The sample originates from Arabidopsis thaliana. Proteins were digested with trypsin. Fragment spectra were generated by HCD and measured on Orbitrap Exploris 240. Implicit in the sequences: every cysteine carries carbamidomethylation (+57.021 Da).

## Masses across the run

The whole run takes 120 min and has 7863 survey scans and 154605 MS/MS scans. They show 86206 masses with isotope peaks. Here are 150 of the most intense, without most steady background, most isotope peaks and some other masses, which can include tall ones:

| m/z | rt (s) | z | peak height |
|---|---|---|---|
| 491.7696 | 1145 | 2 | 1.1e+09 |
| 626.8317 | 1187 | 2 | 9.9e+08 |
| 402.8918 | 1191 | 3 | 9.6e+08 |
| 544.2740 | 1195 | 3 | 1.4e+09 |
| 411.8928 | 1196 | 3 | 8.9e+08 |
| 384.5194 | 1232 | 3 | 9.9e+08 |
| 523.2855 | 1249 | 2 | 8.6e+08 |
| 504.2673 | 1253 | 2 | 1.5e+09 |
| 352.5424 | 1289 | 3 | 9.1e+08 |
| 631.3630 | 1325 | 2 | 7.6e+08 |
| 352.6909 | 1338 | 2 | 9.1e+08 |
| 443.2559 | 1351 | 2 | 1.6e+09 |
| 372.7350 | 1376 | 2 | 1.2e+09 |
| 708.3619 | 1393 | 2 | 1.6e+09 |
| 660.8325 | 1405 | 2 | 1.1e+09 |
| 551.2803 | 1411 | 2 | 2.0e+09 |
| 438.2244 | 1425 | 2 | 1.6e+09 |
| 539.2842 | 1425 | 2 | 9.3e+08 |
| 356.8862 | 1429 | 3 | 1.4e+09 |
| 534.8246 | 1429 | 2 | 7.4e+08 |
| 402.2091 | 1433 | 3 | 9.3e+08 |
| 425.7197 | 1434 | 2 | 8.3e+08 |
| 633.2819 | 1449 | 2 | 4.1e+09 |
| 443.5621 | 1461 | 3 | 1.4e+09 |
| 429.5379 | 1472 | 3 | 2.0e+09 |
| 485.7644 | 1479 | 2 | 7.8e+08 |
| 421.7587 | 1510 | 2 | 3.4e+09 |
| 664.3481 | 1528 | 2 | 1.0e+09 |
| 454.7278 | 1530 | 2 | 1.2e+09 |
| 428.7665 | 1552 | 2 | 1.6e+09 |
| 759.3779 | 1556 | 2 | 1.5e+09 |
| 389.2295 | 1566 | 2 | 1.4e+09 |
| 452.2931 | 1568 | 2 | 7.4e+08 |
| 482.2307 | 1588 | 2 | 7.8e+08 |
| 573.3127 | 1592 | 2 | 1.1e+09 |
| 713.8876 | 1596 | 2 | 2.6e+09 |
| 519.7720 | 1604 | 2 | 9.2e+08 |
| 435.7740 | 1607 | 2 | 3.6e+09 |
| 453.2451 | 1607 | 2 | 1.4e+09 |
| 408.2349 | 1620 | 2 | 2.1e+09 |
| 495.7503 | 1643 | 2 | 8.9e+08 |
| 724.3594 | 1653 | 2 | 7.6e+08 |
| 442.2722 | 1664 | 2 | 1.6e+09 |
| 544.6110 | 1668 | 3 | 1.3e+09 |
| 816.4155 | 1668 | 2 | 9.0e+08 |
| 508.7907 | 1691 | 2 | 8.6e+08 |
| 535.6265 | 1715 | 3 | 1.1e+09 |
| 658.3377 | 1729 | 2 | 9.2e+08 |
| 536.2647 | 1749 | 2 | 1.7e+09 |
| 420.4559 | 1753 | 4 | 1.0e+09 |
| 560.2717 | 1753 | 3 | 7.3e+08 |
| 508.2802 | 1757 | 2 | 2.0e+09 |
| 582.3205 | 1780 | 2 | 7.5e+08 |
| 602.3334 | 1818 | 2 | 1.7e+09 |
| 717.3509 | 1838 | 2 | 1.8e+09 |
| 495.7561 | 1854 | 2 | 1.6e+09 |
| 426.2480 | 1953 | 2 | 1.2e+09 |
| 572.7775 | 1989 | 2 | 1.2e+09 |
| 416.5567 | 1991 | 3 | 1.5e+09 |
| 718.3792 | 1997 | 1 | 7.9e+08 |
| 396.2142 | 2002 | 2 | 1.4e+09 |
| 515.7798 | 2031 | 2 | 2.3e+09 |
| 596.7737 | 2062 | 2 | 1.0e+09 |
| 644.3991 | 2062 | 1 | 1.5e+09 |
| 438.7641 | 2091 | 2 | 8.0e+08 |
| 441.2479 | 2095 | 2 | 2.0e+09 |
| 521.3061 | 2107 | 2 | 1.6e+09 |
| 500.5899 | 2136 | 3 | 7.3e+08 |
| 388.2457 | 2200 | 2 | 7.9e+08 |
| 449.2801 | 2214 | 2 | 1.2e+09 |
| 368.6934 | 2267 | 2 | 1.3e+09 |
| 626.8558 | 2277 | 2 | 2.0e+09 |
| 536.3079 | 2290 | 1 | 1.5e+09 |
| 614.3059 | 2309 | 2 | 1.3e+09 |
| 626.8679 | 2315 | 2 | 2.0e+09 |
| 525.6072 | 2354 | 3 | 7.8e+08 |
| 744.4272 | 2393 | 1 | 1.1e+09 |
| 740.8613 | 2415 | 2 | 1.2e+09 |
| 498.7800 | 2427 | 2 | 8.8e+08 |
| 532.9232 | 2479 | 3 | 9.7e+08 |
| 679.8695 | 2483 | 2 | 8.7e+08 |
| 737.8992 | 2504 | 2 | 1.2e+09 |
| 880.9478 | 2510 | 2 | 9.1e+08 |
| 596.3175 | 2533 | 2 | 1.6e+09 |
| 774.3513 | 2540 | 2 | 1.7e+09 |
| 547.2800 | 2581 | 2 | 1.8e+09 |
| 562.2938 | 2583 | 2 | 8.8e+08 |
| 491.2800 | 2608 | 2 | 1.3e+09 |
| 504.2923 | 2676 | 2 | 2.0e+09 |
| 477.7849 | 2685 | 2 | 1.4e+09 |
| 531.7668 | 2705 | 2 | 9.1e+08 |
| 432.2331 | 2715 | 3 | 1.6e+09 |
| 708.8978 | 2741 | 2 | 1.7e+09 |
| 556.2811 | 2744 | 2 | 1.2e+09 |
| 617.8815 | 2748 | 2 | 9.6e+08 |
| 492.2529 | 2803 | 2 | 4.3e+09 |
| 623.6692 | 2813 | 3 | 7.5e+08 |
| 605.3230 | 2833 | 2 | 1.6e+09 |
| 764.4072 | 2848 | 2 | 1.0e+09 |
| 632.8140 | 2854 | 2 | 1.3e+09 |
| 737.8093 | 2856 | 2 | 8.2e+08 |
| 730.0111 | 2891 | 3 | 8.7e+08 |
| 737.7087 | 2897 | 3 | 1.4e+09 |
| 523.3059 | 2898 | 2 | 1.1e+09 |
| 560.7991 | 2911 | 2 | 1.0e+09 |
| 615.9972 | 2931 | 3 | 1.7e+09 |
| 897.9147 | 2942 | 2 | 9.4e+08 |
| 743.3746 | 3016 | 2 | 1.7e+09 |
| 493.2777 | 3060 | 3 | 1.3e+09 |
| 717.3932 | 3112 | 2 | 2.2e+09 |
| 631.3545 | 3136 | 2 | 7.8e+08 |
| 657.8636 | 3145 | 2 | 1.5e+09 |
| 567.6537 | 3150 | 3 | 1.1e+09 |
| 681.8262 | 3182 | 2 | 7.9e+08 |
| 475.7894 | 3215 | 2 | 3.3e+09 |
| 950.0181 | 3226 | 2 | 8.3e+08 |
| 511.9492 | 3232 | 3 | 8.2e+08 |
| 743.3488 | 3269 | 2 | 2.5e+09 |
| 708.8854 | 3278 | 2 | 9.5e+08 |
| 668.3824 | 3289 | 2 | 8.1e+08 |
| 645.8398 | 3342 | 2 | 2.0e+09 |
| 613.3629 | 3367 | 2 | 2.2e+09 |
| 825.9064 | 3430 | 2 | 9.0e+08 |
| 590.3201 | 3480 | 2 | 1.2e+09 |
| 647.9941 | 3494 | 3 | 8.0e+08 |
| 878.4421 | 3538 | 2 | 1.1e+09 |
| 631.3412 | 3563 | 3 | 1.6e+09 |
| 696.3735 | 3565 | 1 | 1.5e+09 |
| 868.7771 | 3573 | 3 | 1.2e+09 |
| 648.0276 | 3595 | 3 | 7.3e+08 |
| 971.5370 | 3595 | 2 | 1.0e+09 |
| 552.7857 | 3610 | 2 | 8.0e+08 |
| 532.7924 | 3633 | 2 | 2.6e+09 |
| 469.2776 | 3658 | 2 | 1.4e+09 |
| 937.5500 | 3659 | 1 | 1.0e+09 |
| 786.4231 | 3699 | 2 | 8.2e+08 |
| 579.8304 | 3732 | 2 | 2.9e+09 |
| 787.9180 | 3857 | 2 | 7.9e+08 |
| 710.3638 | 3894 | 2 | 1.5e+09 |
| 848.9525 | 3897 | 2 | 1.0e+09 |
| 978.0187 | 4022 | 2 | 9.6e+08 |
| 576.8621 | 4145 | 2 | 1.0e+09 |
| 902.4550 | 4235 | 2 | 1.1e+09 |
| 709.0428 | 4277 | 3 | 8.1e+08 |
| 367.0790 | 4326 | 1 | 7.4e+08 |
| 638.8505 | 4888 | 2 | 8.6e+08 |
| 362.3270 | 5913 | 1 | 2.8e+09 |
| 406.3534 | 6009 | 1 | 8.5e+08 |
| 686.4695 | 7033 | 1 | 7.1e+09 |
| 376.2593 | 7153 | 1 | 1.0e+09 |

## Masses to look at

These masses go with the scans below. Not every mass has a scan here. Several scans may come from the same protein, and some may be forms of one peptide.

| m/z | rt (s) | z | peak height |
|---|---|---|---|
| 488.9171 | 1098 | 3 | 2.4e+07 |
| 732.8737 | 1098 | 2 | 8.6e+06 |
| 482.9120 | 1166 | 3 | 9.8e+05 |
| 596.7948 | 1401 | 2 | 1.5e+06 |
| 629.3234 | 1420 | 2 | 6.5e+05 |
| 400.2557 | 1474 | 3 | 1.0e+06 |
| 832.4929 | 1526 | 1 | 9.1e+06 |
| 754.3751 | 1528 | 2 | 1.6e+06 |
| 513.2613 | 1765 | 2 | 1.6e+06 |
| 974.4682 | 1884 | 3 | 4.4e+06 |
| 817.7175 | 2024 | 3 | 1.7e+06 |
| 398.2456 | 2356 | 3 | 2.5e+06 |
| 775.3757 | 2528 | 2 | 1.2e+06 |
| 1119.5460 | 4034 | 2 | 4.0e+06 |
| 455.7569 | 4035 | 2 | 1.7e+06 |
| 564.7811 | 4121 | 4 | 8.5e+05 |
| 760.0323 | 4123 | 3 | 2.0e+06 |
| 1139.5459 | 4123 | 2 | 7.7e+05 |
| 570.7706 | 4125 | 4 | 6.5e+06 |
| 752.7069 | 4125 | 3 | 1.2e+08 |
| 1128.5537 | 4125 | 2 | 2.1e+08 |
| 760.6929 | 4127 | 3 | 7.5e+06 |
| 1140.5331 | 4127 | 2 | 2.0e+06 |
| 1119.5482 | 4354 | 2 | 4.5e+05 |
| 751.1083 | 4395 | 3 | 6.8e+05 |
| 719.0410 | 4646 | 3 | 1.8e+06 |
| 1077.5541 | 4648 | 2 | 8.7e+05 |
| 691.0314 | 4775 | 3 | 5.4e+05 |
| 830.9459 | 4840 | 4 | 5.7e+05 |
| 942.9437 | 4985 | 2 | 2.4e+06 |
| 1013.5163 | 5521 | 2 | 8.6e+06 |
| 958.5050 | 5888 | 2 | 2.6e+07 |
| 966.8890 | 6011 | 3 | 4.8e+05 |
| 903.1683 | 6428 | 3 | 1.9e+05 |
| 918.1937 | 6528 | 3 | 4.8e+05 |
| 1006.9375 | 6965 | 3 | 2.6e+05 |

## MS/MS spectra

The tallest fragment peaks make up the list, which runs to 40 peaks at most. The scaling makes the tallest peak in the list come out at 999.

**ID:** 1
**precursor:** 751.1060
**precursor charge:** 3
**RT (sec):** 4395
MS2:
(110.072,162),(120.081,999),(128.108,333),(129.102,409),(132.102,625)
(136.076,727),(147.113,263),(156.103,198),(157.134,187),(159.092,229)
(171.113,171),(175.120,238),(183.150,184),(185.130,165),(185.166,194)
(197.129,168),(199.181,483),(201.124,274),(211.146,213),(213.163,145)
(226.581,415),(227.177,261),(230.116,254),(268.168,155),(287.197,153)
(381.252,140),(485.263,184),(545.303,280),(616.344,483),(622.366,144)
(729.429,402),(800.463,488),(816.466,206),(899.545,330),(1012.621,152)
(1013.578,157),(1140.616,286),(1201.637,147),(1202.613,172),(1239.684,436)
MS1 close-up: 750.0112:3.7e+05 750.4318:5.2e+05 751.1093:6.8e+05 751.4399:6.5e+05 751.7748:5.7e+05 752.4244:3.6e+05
Interpretation: ILEEIAVDKEVIVALANANVK (confidence 99%)
Peak annotations: 129.10 y1-H2O; 147.11 y1; 199.18 a2; 227.18 b2; 485.26 b4; 545.30 y5; 616.34 y6; 729.43 y7; 800.46 y8; 899.55 y9; 1012.62 y10; 1140.62 b10; 1239.68 b11

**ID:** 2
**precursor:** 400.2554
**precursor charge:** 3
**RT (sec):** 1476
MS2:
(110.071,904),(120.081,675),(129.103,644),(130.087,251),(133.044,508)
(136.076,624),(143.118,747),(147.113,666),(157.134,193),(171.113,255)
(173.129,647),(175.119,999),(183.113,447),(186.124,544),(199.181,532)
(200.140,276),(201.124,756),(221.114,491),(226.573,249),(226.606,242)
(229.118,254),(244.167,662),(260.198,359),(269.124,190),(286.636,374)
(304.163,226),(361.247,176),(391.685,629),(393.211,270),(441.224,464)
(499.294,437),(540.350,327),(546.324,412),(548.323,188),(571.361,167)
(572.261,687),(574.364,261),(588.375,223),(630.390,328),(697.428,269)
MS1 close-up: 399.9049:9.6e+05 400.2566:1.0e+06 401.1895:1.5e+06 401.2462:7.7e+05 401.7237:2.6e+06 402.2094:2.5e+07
Interpretation: KQVLALGTQIK (confidence 90%)
Peak annotations: 120.08 b2-H2O 2+; 129.10 y1-H2O; 130.09 y1-NH3; 147.11 y1; 260.20 y2; 540.35 b5; 546.32 y5

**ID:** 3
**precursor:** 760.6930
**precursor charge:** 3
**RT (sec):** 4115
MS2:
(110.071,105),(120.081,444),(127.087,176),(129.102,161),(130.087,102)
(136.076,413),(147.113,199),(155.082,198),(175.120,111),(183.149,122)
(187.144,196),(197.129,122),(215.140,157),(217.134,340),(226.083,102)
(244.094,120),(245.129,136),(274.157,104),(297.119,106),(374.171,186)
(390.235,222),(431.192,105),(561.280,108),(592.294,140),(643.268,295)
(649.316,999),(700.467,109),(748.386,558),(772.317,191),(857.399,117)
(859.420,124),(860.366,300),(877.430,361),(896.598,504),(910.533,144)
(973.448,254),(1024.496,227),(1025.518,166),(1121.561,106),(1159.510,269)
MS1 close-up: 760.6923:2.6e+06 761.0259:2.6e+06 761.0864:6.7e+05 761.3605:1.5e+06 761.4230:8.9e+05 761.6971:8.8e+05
Interpretation: LTYTLDEIEGPFEVGSDGSVK plus an aluminium ion in place of three protons (+23.958 Da), site not determined (confidence 90%)
Peak annotations: 120.08 imm F; 127.09 internal-GP-CO; 129.10 y1-H2O; 130.09 y1-NH3; 136.08 imm Y; 147.11 y1; 155.08 internal-GP; 187.14 a2; 197.13 b2-H2O; 215.14 b2; 217.13 internal-PF-CO; 245.13 internal-PF; 374.17 internal-PFE; 390.24 y4; 431.19 internal-EGPF; 561.28 y11 2+; 592.29 y6; 649.32 y7; 748.39 y8; 859.42 y9-H2O; 860.37 b7; 877.43 y9; 973.45 b8; 1024.50 y10; 1121.56 y11; 1159.51 b10

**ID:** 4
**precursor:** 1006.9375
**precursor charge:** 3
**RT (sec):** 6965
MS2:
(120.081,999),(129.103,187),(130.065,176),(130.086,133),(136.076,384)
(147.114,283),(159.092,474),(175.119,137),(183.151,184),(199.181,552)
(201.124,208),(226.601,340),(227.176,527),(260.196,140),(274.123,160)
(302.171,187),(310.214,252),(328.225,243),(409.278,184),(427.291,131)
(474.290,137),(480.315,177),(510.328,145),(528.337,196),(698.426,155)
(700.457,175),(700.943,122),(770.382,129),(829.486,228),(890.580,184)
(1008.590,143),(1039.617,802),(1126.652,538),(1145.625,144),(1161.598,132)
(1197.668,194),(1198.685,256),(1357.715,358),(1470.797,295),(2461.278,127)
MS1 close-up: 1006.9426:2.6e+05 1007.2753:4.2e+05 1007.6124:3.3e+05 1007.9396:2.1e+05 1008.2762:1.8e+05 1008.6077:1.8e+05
Interpretation: IITVTPLIGVILTTLLCASPIGQVADVLK (confidence 90%)
Peak annotations: 129.10 y1-H2O; 130.09 y1-NH3; 147.11 y1; 199.18 a2; 201.12 internal-TV; 227.18 b2; 260.20 y2; 274.12 internal-LC; 302.17 internal-TVT; 310.21 b3-H2O; 328.23 b3; 409.28 b4-H2O; 427.29 b4; 474.29 y4; 480.32 internal-PLIGV; 510.33 b5-H2O; 528.34 b5; 829.49 y8; 890.58 b9-H2O; 1039.62 y10; 1126.65 y11; 1197.67 y12; 1357.72 y13; 1470.80 y14

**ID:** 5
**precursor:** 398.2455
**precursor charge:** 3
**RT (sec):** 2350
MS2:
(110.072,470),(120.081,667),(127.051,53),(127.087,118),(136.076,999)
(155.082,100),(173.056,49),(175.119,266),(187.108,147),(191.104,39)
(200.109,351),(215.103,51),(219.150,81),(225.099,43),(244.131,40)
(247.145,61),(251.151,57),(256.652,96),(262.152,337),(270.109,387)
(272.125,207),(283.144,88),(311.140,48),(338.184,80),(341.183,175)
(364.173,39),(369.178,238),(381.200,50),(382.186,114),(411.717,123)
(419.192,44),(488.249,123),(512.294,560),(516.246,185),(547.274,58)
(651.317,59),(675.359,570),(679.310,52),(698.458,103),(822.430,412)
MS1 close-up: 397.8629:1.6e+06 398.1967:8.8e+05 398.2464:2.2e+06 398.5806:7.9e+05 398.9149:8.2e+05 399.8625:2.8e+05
Interpretation: LPFHPITIVR (confidence 60%)
Peak annotations: 110.07 imm H; 120.08 imm F; 175.12 y1; 698.46 y6

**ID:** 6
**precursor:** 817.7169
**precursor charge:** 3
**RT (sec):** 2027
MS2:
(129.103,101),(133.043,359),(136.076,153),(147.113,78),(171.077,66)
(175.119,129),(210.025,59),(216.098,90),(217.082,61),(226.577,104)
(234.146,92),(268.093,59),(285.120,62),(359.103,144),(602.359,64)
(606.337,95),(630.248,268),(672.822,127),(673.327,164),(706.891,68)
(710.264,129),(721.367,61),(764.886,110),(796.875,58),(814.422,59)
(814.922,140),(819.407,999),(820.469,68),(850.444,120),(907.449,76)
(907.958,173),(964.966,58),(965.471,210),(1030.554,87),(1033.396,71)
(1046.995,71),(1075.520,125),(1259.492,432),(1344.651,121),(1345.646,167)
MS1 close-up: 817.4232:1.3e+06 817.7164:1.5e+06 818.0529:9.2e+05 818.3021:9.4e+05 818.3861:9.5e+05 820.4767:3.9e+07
Interpretation: GGSTGYDN(+0.98)AVALPAGGRGDEEELSK (confidence 40%)
Peak annotations: 129.10 y1-H2O; 136.08 imm Y; 147.11 y1; 234.15 y2; 285.12 b4-H2O; 672.82 y13 2+; 673.33 y13 2+ iso1; 764.89 y15 2+; 814.42 y16 2+; 907.45 y18 2+; 964.97 y19 2+; 1344.65 y13; 1345.65 y13 iso1

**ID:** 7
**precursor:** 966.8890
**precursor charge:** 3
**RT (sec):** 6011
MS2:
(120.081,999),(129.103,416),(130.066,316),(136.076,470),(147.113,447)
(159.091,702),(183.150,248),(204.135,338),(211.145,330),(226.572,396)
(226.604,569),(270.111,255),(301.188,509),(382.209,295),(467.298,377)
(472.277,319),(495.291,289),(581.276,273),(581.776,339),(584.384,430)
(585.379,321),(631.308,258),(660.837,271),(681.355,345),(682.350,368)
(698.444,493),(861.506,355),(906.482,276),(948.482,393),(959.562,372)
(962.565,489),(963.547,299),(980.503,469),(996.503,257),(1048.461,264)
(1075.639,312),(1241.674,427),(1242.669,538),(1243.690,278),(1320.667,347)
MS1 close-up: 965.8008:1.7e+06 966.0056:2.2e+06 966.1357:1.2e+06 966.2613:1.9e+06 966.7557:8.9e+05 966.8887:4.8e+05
Interpretation: IPIPASLLAGACAGVSQTLLTYPLELVK at M+3 (confidence 60%)
Peak annotations: 129.10 y1-H2O; 136.08 imm Y; 147.11 y1; 183.15 a2; 211.15 b2; 698.44 y6; 861.51 y7; 962.57 y8; 1075.64 y9

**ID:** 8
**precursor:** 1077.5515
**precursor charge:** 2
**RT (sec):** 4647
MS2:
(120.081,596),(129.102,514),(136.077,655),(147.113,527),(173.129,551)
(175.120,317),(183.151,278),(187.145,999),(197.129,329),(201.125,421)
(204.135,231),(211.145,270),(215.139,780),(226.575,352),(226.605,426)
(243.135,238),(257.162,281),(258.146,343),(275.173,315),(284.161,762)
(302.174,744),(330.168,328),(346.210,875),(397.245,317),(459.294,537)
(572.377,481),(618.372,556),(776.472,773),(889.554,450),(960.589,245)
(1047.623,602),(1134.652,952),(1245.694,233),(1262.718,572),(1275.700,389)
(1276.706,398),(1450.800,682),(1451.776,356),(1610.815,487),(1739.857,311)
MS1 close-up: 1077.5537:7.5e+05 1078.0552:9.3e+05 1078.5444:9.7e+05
Interpretation: TISIECGMQSSALGFLLAQK (confidence 99%)
Peak annotations: 120.08 imm F; 129.10 y1-H2O; 147.11 y1; 173.13 internal-IS-CO; 187.15 a2; 197.13 b2-H2O; 201.13 internal-IS; 215.14 b2; 243.14 internal-IE; 257.16 y2-H2O; 258.15 y2-NH3; 275.17 y2; 284.16 b3-H2O; 302.17 b3; 330.17 internal-SIE; 346.21 y3; 397.25 b4-H2O; 459.29 y4; 572.38 y5; 776.47 y7; 889.55 y8; 960.59 y9; 1047.62 y10; 1134.65 y11; 1245.69 y12-NH3; 1262.72 y12; 1450.80 y14; 1610.82 y15; 1739.86 y16

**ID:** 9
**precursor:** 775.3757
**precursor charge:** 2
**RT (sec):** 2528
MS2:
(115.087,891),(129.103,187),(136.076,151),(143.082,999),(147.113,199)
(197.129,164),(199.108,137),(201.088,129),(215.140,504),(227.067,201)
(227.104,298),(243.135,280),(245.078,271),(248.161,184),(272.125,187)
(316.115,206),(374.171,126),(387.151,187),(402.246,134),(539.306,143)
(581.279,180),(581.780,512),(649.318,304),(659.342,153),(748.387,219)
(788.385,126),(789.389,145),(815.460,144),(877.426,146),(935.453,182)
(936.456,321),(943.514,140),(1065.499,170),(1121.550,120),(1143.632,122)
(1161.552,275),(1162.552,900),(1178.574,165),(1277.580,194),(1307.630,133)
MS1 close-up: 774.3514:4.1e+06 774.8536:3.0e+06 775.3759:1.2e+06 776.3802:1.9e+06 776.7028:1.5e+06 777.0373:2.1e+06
Relative to scan 3, the neutral mass is about 730.32 Da lighter. The peaks in common include scan 3's y1, y7, y8, y9 and y11. Moved by the same mass: scan 3's b8 to 243.14 (b2 here).
Interpretation: EIEGPFEVGSDGSVK (confidence 99%)
Peak annotations: 129.10 y1-H2O; 147.11 y1; 215.14 a2; 243.14 b2; 374.17 internal-PFE; 581.28 y12-NH3 2+; 649.32 y7; 748.39 y8; 877.43 y9; 1121.55 y11; 1161.55 y12-NH3; 1178.57 y12

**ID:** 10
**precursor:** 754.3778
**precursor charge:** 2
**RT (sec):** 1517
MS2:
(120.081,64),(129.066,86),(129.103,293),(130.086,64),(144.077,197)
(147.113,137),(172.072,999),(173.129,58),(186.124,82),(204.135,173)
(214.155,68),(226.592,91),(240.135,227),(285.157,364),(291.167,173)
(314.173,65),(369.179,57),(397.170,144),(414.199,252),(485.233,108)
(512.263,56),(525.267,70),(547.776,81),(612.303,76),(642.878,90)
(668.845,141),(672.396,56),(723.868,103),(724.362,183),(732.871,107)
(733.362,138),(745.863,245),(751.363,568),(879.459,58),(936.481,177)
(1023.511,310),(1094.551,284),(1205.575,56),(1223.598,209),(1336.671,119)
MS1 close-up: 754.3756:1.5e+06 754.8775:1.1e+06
Interpretation: (+43.01)-QLEASGKPESFSGK (confidence 90%)
Peak annotations: 120.08 imm F; 129.10 y1-H2O; 130.09 y1-NH3; 144.08 a1; 147.11 y1; 172.07 b1; 186.12 y2-H2O; 204.14 y2; 285.16 b2; 291.17 y3; 314.17 internal-LEA; 397.17 b3-NH3; 414.20 b3; 485.23 b4; 512.26 y10 2+; 525.27 y5; 547.78 y11 2+; 612.30 y12 2+; 668.85 y13 2+; 733.36 y7-H2O; 745.86 precursor-NH3 2+; 751.36 y7; 879.46 y8; 936.48 y9; 1023.51 y10; 1094.55 y11; 1205.58 y12-H2O; 1223.60 y12; 1336.67 y13

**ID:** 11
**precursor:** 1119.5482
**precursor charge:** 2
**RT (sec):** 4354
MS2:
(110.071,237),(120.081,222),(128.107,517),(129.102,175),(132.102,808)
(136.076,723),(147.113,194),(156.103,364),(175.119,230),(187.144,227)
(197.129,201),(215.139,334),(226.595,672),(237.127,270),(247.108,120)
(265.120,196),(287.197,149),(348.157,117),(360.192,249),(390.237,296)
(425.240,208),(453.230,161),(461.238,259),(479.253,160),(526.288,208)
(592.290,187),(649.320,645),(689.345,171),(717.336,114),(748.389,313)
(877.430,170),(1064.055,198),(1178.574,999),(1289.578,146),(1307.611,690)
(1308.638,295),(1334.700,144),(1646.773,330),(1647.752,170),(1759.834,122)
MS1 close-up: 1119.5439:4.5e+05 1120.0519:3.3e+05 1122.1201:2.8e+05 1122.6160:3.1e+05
Compared with scan 3, the neutral mass is about 41.98 Da lighter. Shared peaks include that scan's b2, y1, y4, y6, y7, y8 and y9.
Interpretation: LTYTLD(-18.01)EIEGPFEVGSDGSVK (confidence 85%)
Peak annotations: 120.08 imm F; 129.10 y1-H2O; 136.08 imm Y; 147.11 y1; 187.14 a2; 197.13 b2-H2O; 215.14 b2; 247.11 internal-TY-H2O; 265.12 internal-TY; 360.19 b3-H2O; 390.24 y4; 461.24 b4-H2O; 479.25 b4; 592.29 y6; 649.32 y7; 689.35 b6; 748.39 y8; 877.43 y9; 1178.57 y12; 1289.58 y13-H2O; 1307.61 y13; 1646.77 b15; 1759.83 y17

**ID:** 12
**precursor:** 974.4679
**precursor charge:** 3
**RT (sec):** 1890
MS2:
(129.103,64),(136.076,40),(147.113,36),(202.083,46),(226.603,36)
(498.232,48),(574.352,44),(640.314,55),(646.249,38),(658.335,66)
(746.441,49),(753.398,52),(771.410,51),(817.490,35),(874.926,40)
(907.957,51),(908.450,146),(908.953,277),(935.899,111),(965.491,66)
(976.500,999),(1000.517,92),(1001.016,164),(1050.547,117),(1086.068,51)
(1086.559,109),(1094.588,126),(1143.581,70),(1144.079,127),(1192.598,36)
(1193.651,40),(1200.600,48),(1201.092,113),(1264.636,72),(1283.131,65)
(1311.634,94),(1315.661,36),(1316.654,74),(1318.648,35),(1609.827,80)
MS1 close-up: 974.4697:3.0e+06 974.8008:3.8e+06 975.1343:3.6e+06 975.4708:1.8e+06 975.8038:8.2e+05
Interpretation: GGSTGYDNAVALPAGGRGDEEELSKEN(+0.98)VK (confidence 15%); alternatively GGSTGYDNAVALPAGGR(+0.98)GDEEELSKENVK (confidence 10%); alternatively GGSTGYDN(+0.98)AVALPAGGRGDEEELSKENVK (confidence 5%)
These differ only in where the modification sits.
Peak annotations (first sequence): 129.10 y1-H2O; 136.08 imm Y; 147.11 y1; 202.08 b3; 908.45 y17 2+; 908.95 y17 2+ iso1; 1000.52 y19 2+; 1001.02 y19 2+ iso1

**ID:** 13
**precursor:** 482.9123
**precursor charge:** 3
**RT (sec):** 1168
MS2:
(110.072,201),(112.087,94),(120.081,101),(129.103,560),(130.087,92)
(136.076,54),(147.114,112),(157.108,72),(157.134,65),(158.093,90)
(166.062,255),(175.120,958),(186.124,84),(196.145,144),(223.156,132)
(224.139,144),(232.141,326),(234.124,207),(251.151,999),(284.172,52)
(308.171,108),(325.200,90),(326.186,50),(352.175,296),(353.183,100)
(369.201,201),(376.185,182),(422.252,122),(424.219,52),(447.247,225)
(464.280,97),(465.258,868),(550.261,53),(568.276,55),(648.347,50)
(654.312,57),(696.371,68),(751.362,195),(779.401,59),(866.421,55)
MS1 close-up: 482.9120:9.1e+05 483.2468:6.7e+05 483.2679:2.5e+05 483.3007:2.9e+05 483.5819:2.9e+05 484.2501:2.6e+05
Interpretation: QLE(-18.01)ASGKPESFSGK (confidence 20%); alternatively QLEAS(-18.01)GKPESFSGK (confidence 20%)
These differ only in where the modification sits.
Peak annotations (first sequence): 120.08 imm F; 129.10 y1-H2O; 130.09 y1-NH3; 147.11 y1; 186.12 y2-H2O; 224.14 b2-H2O; 353.18 b3; 376.19 y7 2+; 424.22 b4; 550.26 b6-H2O; 568.28 b6; 654.31 y6; 696.37 b7; 751.36 y7

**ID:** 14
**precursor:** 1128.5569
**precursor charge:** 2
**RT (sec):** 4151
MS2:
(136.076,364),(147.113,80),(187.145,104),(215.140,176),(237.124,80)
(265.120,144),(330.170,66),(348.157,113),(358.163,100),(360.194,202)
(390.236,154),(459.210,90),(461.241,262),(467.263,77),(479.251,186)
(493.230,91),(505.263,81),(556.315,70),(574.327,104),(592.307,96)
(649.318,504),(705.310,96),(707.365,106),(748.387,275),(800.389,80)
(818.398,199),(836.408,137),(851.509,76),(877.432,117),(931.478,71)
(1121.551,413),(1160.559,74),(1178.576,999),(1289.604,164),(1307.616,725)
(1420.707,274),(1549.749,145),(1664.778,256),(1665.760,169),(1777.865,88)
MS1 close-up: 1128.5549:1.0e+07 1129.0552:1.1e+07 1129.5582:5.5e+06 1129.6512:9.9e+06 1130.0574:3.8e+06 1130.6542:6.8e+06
Compared with scan 11, this peptide measures about 18.02 Da heavier. Shared peaks include scan 11's b4, y1, y4, y7, y8, y9, y12 and y13. Shifted by that mass: that scan's b6 to 707.37, y17 to 1777.87.
Interpretation: LTYTLDEIEGPFEVGSDGSVK (confidence 99%)
Peak annotations: 136.08 imm Y; 147.11 y1; 187.15 a2; 215.14 b2; 237.12 internal-TY-CO; 265.12 internal-TY; 330.17 internal-TLD; 358.16 internal-LDE; 360.19 b3-H2O; 390.24 y4; 459.21 internal-TLDE; 461.24 b4-H2O; 479.25 b4; 493.23 internal-YTLD; 505.26 y5; 574.33 b5-H2O; 649.32 y7; 707.37 b6; 748.39 y8; 818.40 b7-H2O; 836.41 b7; 877.43 y9; 931.48 b8-H2O; 1121.55 y11; 1160.56 y12-H2O; 1178.58 y12; 1289.60 y13-H2O; 1307.62 y13; 1420.71 y14; 1549.75 y15; 1777.87 y17

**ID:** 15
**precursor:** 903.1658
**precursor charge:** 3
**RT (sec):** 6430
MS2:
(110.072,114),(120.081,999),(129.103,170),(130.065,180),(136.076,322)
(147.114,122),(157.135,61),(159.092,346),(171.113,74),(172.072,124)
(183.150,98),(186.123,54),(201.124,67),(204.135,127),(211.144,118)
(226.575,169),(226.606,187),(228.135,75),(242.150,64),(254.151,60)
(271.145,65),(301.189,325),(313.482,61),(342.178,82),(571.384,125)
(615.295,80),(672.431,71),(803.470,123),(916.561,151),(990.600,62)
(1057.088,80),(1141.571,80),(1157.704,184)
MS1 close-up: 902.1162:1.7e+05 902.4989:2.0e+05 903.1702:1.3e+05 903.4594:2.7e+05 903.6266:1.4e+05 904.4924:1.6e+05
Interpretation: GNVALSVLMTTCSTIGAIIMTPLLTK at M+2 (confidence 90%)
Peak annotations: 129.10 y1-H2O; 147.11 y1; 172.07 b2; 242.15 internal-IGA; 271.15 b3; 342.18 b4; 571.38 y5; 672.43 y6; 803.47 y7; 916.56 y8; 1157.70 y11

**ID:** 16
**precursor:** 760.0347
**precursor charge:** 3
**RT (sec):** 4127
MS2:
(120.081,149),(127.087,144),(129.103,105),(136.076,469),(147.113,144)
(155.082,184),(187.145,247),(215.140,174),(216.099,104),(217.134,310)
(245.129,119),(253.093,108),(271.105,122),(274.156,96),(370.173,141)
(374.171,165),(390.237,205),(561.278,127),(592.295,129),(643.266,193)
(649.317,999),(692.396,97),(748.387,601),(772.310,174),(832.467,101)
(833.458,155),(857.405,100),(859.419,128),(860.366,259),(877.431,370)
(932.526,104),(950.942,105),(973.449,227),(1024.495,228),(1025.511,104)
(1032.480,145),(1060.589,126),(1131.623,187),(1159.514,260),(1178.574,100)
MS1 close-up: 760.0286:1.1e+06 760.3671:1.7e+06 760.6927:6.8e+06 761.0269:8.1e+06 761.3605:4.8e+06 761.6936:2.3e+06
Against scan 14, the neutral mass is about 21.98 Da heavier. Shared peaks include scan 14's b2, y1, y4, y7, y8, y9 and y12.
Interpretation: LTYTLDEIEGPFEVGSDGSVK + a sodium ion in place of a proton (+21.982 Da) (site open) (confidence 90%)
Peak annotations: 120.08 imm F; 127.09 internal-GP-CO; 129.10 y1-H2O; 136.08 imm Y; 147.11 y1; 155.08 internal-GP; 187.15 a2; 215.14 b2; 217.13 internal-PF-CO; 245.13 internal-PF; 374.17 internal-PFE; 390.24 y4; 561.28 y11 2+; 592.30 y6; 649.32 y7; 748.39 y8; 859.42 y9-H2O; 877.43 y9; 950.94 y18 2+; 1024.50 y10; 1032.48 y19 2+; 1178.57 y12

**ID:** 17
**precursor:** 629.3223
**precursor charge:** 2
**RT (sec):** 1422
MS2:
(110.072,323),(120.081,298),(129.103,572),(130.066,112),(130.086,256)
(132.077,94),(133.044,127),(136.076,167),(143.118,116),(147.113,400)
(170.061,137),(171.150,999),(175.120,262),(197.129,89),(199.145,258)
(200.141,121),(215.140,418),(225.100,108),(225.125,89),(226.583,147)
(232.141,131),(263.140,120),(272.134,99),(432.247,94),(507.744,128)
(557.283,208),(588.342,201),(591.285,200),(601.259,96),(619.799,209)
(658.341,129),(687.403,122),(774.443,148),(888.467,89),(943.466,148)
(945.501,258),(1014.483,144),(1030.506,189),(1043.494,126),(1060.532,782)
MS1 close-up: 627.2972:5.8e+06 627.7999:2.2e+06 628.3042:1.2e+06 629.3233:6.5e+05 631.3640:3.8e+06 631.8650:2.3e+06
Interpretation: AGVSGDLPESTPK (confidence 99%)
Peak annotations: 129.10 y1-H2O; 130.09 y1-NH3; 147.11 y1; 200.14 a3; 432.25 y4; 658.34 y6; 1014.48 b11; 1030.51 y10

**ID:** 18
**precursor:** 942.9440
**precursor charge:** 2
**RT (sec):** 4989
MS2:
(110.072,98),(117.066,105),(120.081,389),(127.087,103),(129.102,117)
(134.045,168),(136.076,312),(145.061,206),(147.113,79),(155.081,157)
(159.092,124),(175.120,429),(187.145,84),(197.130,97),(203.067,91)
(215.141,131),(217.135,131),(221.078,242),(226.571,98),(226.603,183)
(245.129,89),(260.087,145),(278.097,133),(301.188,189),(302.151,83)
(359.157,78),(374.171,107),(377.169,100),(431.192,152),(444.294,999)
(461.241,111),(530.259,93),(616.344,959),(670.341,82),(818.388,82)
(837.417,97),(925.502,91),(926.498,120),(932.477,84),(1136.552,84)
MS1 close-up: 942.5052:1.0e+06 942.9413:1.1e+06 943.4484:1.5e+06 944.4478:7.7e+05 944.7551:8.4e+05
Relative to scan 14, this peptide measures about 371.23 Da lighter. Recurring here: that scan's b2. Moved by the same mass: that scan's y7 to 278.10 (y3 here), y8 to 377.17 (y4 here).
Interpretation: LTYTLDEIEGPFEVGSD (confidence 90%)
Peak annotations: 120.08 imm F; 134.05 y1; 136.08 imm Y; 187.15 a2; 197.13 b2-H2O; 203.07 y2-H2O; 215.14 b2; 221.08 y2; 260.09 y3-H2O; 278.10 y3; 302.15 internal-GPF; 359.16 y4-H2O; 374.17 internal-PFE; 377.17 y4; 431.19 internal-EGPF; 461.24 b4-H2O; 818.39 b7-H2O

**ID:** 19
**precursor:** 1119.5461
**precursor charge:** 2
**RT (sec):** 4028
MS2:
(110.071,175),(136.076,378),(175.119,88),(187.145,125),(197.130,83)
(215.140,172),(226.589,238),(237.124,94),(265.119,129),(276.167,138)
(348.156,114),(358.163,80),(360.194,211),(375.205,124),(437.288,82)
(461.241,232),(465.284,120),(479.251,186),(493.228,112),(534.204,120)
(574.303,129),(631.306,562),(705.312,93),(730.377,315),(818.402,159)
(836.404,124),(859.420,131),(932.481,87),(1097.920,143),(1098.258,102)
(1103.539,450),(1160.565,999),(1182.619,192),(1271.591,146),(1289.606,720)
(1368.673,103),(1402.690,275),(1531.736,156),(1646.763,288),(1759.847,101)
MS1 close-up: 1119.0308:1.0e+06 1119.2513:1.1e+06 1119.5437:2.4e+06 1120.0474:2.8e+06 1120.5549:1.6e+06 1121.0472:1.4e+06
Same precursor as scan 11, but 5 min earlier. A modification may sit on another residue here, which would move the fragments between the two sites. Shared peaks include scan 11's b2, b4 and y17.
Interpretation: LTYTLDEIEGPFEVGSD(-18.01)GSVK (confidence 55%); alternatively LTYTLDEIEGPFEVGS(-18.01)DGSVK (confidence 15%); alternatively LTYTLDEIEGPFEVGSDGS(-18.01)VK (confidence 15%)
These differ only in where the modification sits.
Peak annotations (first sequence): 136.08 imm Y; 187.15 a2; 197.13 b2-H2O; 215.14 b2; 237.12 internal-TY-CO; 265.12 internal-TY; 358.16 internal-LDE; 360.19 b3-H2O; 461.24 b4-H2O; 479.25 b4; 493.23 internal-YTLD; 631.31 y7; 730.38 y8; 818.40 b7-H2O; 836.40 b7; 859.42 y9; 1103.54 y11; 1160.57 y12; 1271.59 y13-H2O; 1289.61 y13; 1402.69 y14; 1531.74 y15; 1646.76 y16; 1759.85 y17

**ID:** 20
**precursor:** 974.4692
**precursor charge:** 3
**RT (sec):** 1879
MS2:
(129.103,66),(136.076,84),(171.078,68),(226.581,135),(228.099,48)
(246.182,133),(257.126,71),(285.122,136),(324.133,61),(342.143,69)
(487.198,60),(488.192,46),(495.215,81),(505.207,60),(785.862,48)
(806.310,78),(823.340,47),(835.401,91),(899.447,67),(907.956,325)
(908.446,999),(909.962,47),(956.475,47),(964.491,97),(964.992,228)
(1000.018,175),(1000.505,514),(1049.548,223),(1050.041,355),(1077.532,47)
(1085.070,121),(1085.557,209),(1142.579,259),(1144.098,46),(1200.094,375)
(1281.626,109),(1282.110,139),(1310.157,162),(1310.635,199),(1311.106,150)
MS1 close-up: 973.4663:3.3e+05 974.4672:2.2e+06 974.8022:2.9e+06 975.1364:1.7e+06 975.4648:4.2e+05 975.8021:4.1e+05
Interpretation: GGSTGYDNAVALPAGGRGDEEELSKEN(+0.98)VK (confidence 80%)
Peak annotations: 129.10 y1-H2O; 136.08 imm Y; 246.18 y2; 285.12 b4-H2O; 342.14 b5-H2O; 505.21 b6-H2O; 899.45 y17-H2O 2+; 908.45 y17 2+; 956.48 y18-NH3 2+; 964.99 y18 2+; 1000.51 y19 2+; 1050.04 y20 2+; 1085.56 y21 2+; 1142.58 y22 2+; 1200.09 y23 2+; 1281.63 y24 2+

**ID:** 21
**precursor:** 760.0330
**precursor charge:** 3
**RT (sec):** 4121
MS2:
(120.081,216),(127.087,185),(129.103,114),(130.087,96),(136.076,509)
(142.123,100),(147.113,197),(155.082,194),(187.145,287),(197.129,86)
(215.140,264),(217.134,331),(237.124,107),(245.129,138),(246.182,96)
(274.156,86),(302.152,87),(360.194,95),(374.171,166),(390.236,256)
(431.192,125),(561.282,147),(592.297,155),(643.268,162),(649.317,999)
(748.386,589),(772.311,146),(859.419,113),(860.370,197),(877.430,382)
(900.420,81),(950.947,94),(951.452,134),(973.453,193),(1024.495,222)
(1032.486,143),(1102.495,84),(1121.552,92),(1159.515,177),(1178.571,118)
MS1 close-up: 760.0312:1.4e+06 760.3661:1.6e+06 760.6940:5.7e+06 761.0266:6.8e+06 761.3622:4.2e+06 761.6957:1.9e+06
The same precursor as scan 16 and at about the same time. Recurring here: scan 16's y7, y8, y9, y10, y11 2+, y12, y18 2+ and y19 2+.
Interpretation: LTYTLDEIEGPFEVGSDGSVK + a sodium ion in place of a proton (+21.982 Da) (site open) (confidence 90%)
Peak annotations: 120.08 imm F; 127.09 internal-GP-CO; 129.10 y1-H2O; 130.09 y1-NH3; 136.08 imm Y; 147.11 y1; 155.08 internal-GP; 187.15 a2; 197.13 b2-H2O; 215.14 b2; 217.13 internal-PF-CO; 245.13 internal-PF; 246.18 y2; 302.15 internal-GPF; 360.19 b3-H2O; 374.17 internal-PFE; 390.24 y4; 431.19 internal-GPFE; 561.28 y11 2+; 592.30 y6; 649.32 y7; 748.39 y8; 859.42 y9-H2O; 877.43 y9; 900.42 y17 2+; 950.95 y18 2+; 951.45 y18 2+ iso1; 1024.50 y10; 1032.49 y19 2+; 1121.55 y11; 1178.57 y12

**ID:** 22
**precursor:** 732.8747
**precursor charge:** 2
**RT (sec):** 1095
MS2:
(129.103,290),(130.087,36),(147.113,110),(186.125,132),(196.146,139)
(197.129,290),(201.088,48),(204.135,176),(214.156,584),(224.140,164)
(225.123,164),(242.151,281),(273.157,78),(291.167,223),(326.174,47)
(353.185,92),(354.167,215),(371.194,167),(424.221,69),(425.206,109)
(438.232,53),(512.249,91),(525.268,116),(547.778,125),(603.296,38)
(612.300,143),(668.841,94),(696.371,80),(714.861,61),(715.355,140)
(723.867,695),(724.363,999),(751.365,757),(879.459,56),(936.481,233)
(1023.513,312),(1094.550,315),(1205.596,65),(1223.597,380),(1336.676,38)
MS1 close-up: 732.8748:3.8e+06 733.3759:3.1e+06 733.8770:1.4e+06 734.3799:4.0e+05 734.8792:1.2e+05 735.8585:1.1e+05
Against scan 10, the neutral mass is about 43.01 Da lighter. Shared peaks include that scan's y9, y10, y11, y11 2+, y12, y12 2+, y13 and y13 2+. Shifted by that mass: that scan's b2 to 242.15, b3 to 371.19.
Interpretation: QLEASGKPESFSGK (confidence 99%)
Peak annotations: 129.10 y1-H2O; 130.09 y1-NH3; 147.11 y1; 186.13 y2-H2O; 201.09 internal-EA; 204.14 y2; 214.16 a2; 224.14 b2-H2O; 225.12 b2-NH3; 242.15 b2; 273.16 y3-H2O; 291.17 y3; 353.19 b3-H2O; 354.17 b3-NH3; 371.19 b3; 424.22 b4-H2O; 425.21 b4-NH3; 438.23 y4; 525.27 y5; 547.78 y11 2+; 603.30 y12-H2O 2+; 612.30 y12 2+; 668.84 y13 2+; 696.37 b7-H2O; 723.87 precursor-H2O 2+; 724.36 precursor-NH3 2+; 751.37 y7; 879.46 y8; 936.48 y9; 1023.51 y10; 1094.55 y11; 1223.60 y12; 1336.68 y13

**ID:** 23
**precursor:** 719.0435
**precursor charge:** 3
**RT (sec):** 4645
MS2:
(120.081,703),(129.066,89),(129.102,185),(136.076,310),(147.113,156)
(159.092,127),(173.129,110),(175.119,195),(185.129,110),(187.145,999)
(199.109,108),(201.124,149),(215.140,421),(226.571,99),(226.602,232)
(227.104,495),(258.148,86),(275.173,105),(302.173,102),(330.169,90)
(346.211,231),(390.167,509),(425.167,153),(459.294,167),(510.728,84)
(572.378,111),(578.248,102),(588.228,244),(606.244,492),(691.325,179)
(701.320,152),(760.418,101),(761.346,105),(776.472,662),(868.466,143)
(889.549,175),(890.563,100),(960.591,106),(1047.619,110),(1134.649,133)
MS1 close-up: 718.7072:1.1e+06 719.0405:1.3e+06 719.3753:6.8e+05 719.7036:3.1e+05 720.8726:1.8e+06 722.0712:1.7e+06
Interpretation: TISIECGMQSSALGFLLAQK at M+1 (confidence 99%)
Peak annotations: 120.08 imm F; 129.10 y1-H2O; 147.11 y1; 173.13 internal-IS-CO; 185.13 internal-AL; 187.15 a2; 201.12 internal-IS; 215.14 b2; 258.15 y2-NH3; 275.17 y2; 302.17 b3; 330.17 internal-SIE; 346.21 y3; 459.29 y4; 572.38 y5; 761.35 b7; 776.47 y7; 889.55 y8; 960.59 y9; 1047.62 y10; 1134.65 y11

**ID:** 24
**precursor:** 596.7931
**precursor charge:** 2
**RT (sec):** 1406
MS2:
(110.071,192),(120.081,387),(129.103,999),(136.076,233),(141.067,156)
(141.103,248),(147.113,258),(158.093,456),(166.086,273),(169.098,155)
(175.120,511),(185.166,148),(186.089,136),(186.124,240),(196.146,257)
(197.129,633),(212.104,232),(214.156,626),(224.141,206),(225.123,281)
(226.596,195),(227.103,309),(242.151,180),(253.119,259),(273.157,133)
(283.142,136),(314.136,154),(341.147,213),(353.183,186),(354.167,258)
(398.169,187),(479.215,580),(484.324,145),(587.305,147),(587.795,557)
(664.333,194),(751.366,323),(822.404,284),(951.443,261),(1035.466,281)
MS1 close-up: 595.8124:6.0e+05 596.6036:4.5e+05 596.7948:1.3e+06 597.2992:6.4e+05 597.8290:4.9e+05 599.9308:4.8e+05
Relative to scan 22, this peptide measures about 272.16 Da lighter. Recurring here: that scan's b2. Moved by the same mass: that scan's y9 to 664.33 (y6 here), y10 to 751.37 (y7 here), y11 to 822.40 (y8 here), y12 to 951.44 (y9 here).
Interpretation: QLEASGKPESF (confidence 99%)
Peak annotations: 120.08 imm F; 166.09 y1; 186.12 internal-GK; 214.16 a2; 224.14 b2-H2O; 225.12 b2-NH3; 227.10 internal-PE; 242.15 b2; 253.12 y2; 273.16 internal-SGK; 314.14 internal-PES; 353.18 b3-H2O; 354.17 b3-NH3; 479.22 y4; 587.80 precursor-H2O 2+; 664.33 y6; 751.37 y7; 822.40 y8; 951.44 y9

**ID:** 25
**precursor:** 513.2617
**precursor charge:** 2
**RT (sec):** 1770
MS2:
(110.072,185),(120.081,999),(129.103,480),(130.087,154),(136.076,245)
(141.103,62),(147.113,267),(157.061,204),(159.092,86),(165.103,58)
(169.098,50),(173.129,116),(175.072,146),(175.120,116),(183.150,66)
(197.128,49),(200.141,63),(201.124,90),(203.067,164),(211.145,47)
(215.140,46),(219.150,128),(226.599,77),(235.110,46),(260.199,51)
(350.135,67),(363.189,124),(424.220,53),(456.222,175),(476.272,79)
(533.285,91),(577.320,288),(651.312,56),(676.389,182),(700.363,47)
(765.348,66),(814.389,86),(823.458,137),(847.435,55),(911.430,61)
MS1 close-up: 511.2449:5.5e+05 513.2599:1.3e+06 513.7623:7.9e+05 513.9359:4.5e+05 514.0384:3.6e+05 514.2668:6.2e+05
Interpretation: SDFVTLSEK (confidence 99%)
Peak annotations: 120.08 imm F; 129.10 y1-H2O; 130.09 y1-NH3; 147.11 y1; 173.13 internal-VT-CO; 175.07 a2; 197.13 internal-TL-H2O; 201.12 internal-VT; 203.07 b2; 215.14 internal-TL; 350.14 b3; 363.19 y3; 476.27 y4; 577.32 y5; 676.39 y6; 823.46 y7

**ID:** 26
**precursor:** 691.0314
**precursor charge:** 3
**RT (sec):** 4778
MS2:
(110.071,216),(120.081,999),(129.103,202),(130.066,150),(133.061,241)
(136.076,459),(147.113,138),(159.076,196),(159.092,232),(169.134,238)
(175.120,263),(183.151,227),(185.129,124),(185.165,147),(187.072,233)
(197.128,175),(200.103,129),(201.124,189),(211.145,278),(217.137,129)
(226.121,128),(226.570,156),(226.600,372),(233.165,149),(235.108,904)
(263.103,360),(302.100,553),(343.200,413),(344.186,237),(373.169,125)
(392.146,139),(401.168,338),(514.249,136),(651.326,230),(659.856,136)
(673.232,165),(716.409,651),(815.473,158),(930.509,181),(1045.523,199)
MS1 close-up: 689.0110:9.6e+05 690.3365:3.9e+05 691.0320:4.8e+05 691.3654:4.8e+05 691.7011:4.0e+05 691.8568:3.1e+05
Interpretation: DADVISLLAQDDVGGLQVSR (confidence 90%)
Peak annotations: 159.08 a2; 175.12 y1; 187.07 b2; 302.10 b3; 401.17 b4; 514.25 b5; 716.41 y7; 815.47 y8; 930.51 y9; 1045.52 y10

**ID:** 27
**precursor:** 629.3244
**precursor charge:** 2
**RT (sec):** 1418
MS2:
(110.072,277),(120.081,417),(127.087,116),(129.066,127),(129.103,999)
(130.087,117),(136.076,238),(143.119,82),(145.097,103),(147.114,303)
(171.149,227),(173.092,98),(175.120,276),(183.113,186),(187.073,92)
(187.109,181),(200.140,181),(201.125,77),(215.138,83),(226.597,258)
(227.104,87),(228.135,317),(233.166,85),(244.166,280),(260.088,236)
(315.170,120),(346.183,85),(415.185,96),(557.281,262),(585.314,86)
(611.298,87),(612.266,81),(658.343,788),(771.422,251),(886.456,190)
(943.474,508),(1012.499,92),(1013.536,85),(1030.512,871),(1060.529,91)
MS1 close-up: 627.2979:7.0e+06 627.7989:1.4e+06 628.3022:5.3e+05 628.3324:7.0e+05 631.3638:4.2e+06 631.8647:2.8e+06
The same precursor as scan 17 and at about the same time. The peaks in common include that scan's y1, y6 and y10.
Interpretation: AGVSGDLPESTPK (confidence 99%)
Peak annotations: 129.07 b2; 129.10 y1-H2O; 130.09 y1-NH3; 147.11 y1; 187.11 internal-VS; 200.14 a3; 227.10 internal-PE; 228.14 b3; 244.17 y2; 260.09 internal-SGD; 315.17 b4; 415.19 internal-PEST; 658.34 y6; 771.42 y7; 886.46 y8; 943.47 y9; 1012.50 y10-H2O; 1030.51 y10

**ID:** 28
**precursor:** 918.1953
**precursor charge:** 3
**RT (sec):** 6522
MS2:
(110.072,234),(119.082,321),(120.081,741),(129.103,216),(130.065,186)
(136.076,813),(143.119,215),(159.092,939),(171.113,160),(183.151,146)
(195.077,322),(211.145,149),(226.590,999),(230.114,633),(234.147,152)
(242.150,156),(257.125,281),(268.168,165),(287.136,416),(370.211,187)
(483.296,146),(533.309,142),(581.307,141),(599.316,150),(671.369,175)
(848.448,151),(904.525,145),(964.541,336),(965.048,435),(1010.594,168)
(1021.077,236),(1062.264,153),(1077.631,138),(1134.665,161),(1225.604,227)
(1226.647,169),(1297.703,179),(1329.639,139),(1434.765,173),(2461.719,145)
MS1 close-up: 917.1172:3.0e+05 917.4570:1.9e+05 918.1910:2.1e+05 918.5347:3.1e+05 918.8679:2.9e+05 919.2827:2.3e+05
Interpretation: TQGAQLILPVALLHAAAFAIGYWISK (confidence 90%)
Peak annotations: 110.07 imm H; 120.08 imm F; 129.10 y1-H2O; 136.08 imm Y; 143.12 internal-VA-CO; 159.09 imm W; 171.11 internal-VA; 183.15 internal-LP-CO; 211.15 internal-LP; 230.11 b2; 234.15 y2; 242.15 internal-QL; 257.13 internal-QGA; 268.17 internal-PVA; 287.14 b3; 370.21 internal-GAQL; 533.31 y4; 581.31 b6-H2O; 599.32 b6; 904.53 b9-H2O; 964.54 y18 2+; 965.05 y18 2+ iso1; 1021.08 y19 2+; 1077.63 y20 2+; 1226.65 y11; 1297.70 y12; 1434.77 y13

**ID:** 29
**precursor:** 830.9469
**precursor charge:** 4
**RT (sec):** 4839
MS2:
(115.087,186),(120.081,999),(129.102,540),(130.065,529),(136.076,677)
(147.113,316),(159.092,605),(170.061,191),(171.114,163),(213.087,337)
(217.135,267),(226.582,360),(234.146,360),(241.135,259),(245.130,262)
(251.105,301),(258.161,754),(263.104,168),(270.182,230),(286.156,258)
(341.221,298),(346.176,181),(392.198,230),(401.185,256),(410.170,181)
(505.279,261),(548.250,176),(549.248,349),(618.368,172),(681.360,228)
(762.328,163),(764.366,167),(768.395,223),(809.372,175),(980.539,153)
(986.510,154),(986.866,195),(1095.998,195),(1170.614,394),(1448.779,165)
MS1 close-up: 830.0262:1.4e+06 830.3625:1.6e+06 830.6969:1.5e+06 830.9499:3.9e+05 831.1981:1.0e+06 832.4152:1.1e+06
Interpretation: YSIPFFLLPSHDVEVKPLEELVSPENPPK (confidence 90%)
Peak annotations: 120.08 imm F; 129.10 y1-H2O; 136.08 imm Y; 147.11 y1; 171.11 y3 2+; 251.11 b2; 341.22 y3; 346.18 b3-H2O; 392.20 internal-PFF; 618.37 internal-PFFLL; 681.36 y6; 768.40 y7; 980.54 y9; 1170.61 y21 2+; 1448.78 y13

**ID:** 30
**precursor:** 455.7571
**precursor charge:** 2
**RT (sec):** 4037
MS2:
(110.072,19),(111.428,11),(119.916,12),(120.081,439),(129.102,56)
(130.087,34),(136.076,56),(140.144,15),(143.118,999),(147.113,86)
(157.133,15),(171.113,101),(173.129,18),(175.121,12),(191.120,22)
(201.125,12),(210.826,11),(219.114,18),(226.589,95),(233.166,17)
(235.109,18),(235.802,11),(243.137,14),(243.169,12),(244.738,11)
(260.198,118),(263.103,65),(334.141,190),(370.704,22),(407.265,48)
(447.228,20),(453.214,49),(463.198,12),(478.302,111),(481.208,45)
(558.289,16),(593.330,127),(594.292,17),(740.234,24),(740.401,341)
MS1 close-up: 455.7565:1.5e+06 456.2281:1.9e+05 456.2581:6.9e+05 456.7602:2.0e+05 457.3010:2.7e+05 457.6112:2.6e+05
Interpretation: GIFDAFLK (confidence 99%)
Peak annotations: 120.08 imm F; 129.10 y1-H2O; 130.09 y1-NH3; 143.12 a2; 147.11 y1; 171.11 b2; 191.12 internal-AF-CO; 219.11 internal-AF; 235.11 internal-FD-CO; 243.17 y2-NH3; 260.20 y2; 263.10 internal-FD; 334.14 internal-FDA; 370.70 y6 2+; 407.27 y3; 447.23 internal-IFDA; 478.30 y4; 481.21 internal-FDAF; 593.33 y5; 740.40 y6

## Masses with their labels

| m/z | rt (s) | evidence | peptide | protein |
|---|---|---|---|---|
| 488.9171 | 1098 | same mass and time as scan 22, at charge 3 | QLEASGKPESFSGK | PSBO2 |
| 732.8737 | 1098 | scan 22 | QLEASGKPESFSGK | PSBO2 |
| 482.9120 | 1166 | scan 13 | QLE(-18.01)ASGKPESFSGK (only a guess) | PSBO2, if the peptide is right |
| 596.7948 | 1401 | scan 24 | QLEASGKPESF | PSBO2 |
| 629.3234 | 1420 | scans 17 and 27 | AGVSGDLPESTPK | BASS2 |
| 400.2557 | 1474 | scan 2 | KQVLALGTQIK | RRA3 |
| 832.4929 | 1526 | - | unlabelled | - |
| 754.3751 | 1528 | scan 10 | (+43.01)-QLEASGKPESFSGK | PSBO2 |
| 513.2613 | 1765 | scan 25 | SDFVTLSEK | RRA3 |
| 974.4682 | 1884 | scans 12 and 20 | GGSTGYDNAVALPAGGRGDEEELSKEN(+0.98)VK (uncertain) | PSBO2, if the peptide is right |
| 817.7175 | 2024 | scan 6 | GGSTGYDN(+0.98)AVALPAGGRGDEEELSK (only a guess) | PSBO2, if the peptide is right |
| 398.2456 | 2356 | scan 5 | LPFHPITIVR (uncertain) | Calcium load-activated calcium channel (Q8LDF3), if the peptide is right |
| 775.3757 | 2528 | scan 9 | EIEGPFEVGSDGSVK | PSBO2 |
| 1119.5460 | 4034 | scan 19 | LTYTLDEIEGPFEVGSD(-18.01)GSVK (site uncertain) | PSBO2 |
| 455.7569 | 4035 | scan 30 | GIFDAFLK | BT1 |
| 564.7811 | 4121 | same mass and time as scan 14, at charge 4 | LTYTLDEIEGPFEVGSDGSVK | PSBO2 |
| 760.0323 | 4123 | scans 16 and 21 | LTYTLDEIEGPFEVGSDGSVK + a sodium ion in place of a proton (+21.982 Da) (site open) | PSBO2 |
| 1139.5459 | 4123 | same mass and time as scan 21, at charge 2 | LTYTLDEIEGPFEVGSDGSVK with a sodium ion in place of a proton (+21.982 Da); the site is not settled | PSBO2 |
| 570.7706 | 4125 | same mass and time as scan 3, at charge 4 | LTYTLDEIEGPFEVGSDGSVK + an aluminium ion in place of three protons (+23.958 Da) (site open) | PSBO2 |
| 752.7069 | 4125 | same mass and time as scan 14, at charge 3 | LTYTLDEIEGPFEVGSDGSVK | PSBO2 |
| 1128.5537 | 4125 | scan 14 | LTYTLDEIEGPFEVGSDGSVK | PSBO2 |
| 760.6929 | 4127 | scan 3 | LTYTLDEIEGPFEVGSDGSVK with an aluminium ion in place of three protons (+23.958 Da); the site is not settled | PSBO2 |
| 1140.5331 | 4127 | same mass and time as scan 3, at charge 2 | LTYTLDEIEGPFEVGSDGSVK and an aluminium ion in place of three protons (+23.958 Da), position not fixed by the fragments | PSBO2 |
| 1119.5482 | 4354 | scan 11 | LTYTLD(-18.01)EIEGPFEVGSDGSVK | PSBO2 |
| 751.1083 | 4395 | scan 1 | ILEEIAVDKEVIVALANANVK | RRA3 |
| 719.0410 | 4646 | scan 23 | TISIECGMQSSALGFLLAQK at M+1 | BASS2 |
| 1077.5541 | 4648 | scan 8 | TISIECGMQSSALGFLLAQK | BASS2 |
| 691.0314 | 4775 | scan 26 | DADVISLLAQDDVGGLQVSR | 2-OXOGLUTARATE |
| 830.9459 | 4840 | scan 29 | YSIPFFLLPSHDVEVKPLEELVSPENPPK | 2-OXOGLUTARATE |
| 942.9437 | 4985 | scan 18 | LTYTLDEIEGPFEVGSD | PSBO2 |
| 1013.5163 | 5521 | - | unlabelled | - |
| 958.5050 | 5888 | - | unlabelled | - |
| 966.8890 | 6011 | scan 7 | IPIPASLLAGACAGVSQTLLTYPLELVK at M+3 (uncertain) | BT1, if the peptide is right |
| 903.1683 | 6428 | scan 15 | GNVALSVLMTTCSTIGAIIMTPLLTK at M+2 | BASS2 |
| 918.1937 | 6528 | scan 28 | TQGAQLILPVALLHAAAFAIGYWISK | BASS2 |
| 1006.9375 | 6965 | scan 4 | IITVTPLIGVILTTLLCASPIGQVADVLK | BASS2 |

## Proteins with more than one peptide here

- Scans 1, 2 and 25: 3 peptides of Arabinosyltransferase RRA3 (RRA3, Q9LN62). These scans cover residues 74-82, 109-119 and 148-168 of its 428 residues.
- Scans 3, 9, 10, 11, 14, 16, 18, 19, 21, 22 and 24: 5 peptides of Oxygen-evolving enhancer protein 1-2, chloroplastic (PSBO2, Q9S841). These scans cover residues 166-186 and 216-229 of its 331 residues. Scans 6, 12, 13 and 20 may belong here too.
- Scans 4, 8, 15, 17, 23, 27 and 28: 5 peptides of Sodium/pyruvate cotransporter BASS2, chloroplastic (BASS2, Q1EBV7). These scans cover residues 77-89, 214-239, 282-336 and 346-365 of its 409 residues.
- Scans 26 and 29: 2 peptides of 2-oxoglutarate (2OG) and Fe(II)-dependent oxygenase superfamily protein (2-OXOGLUTARATE, Q9LJ65). These scans cover residues 219-238 and 286-314 of its 349 residues.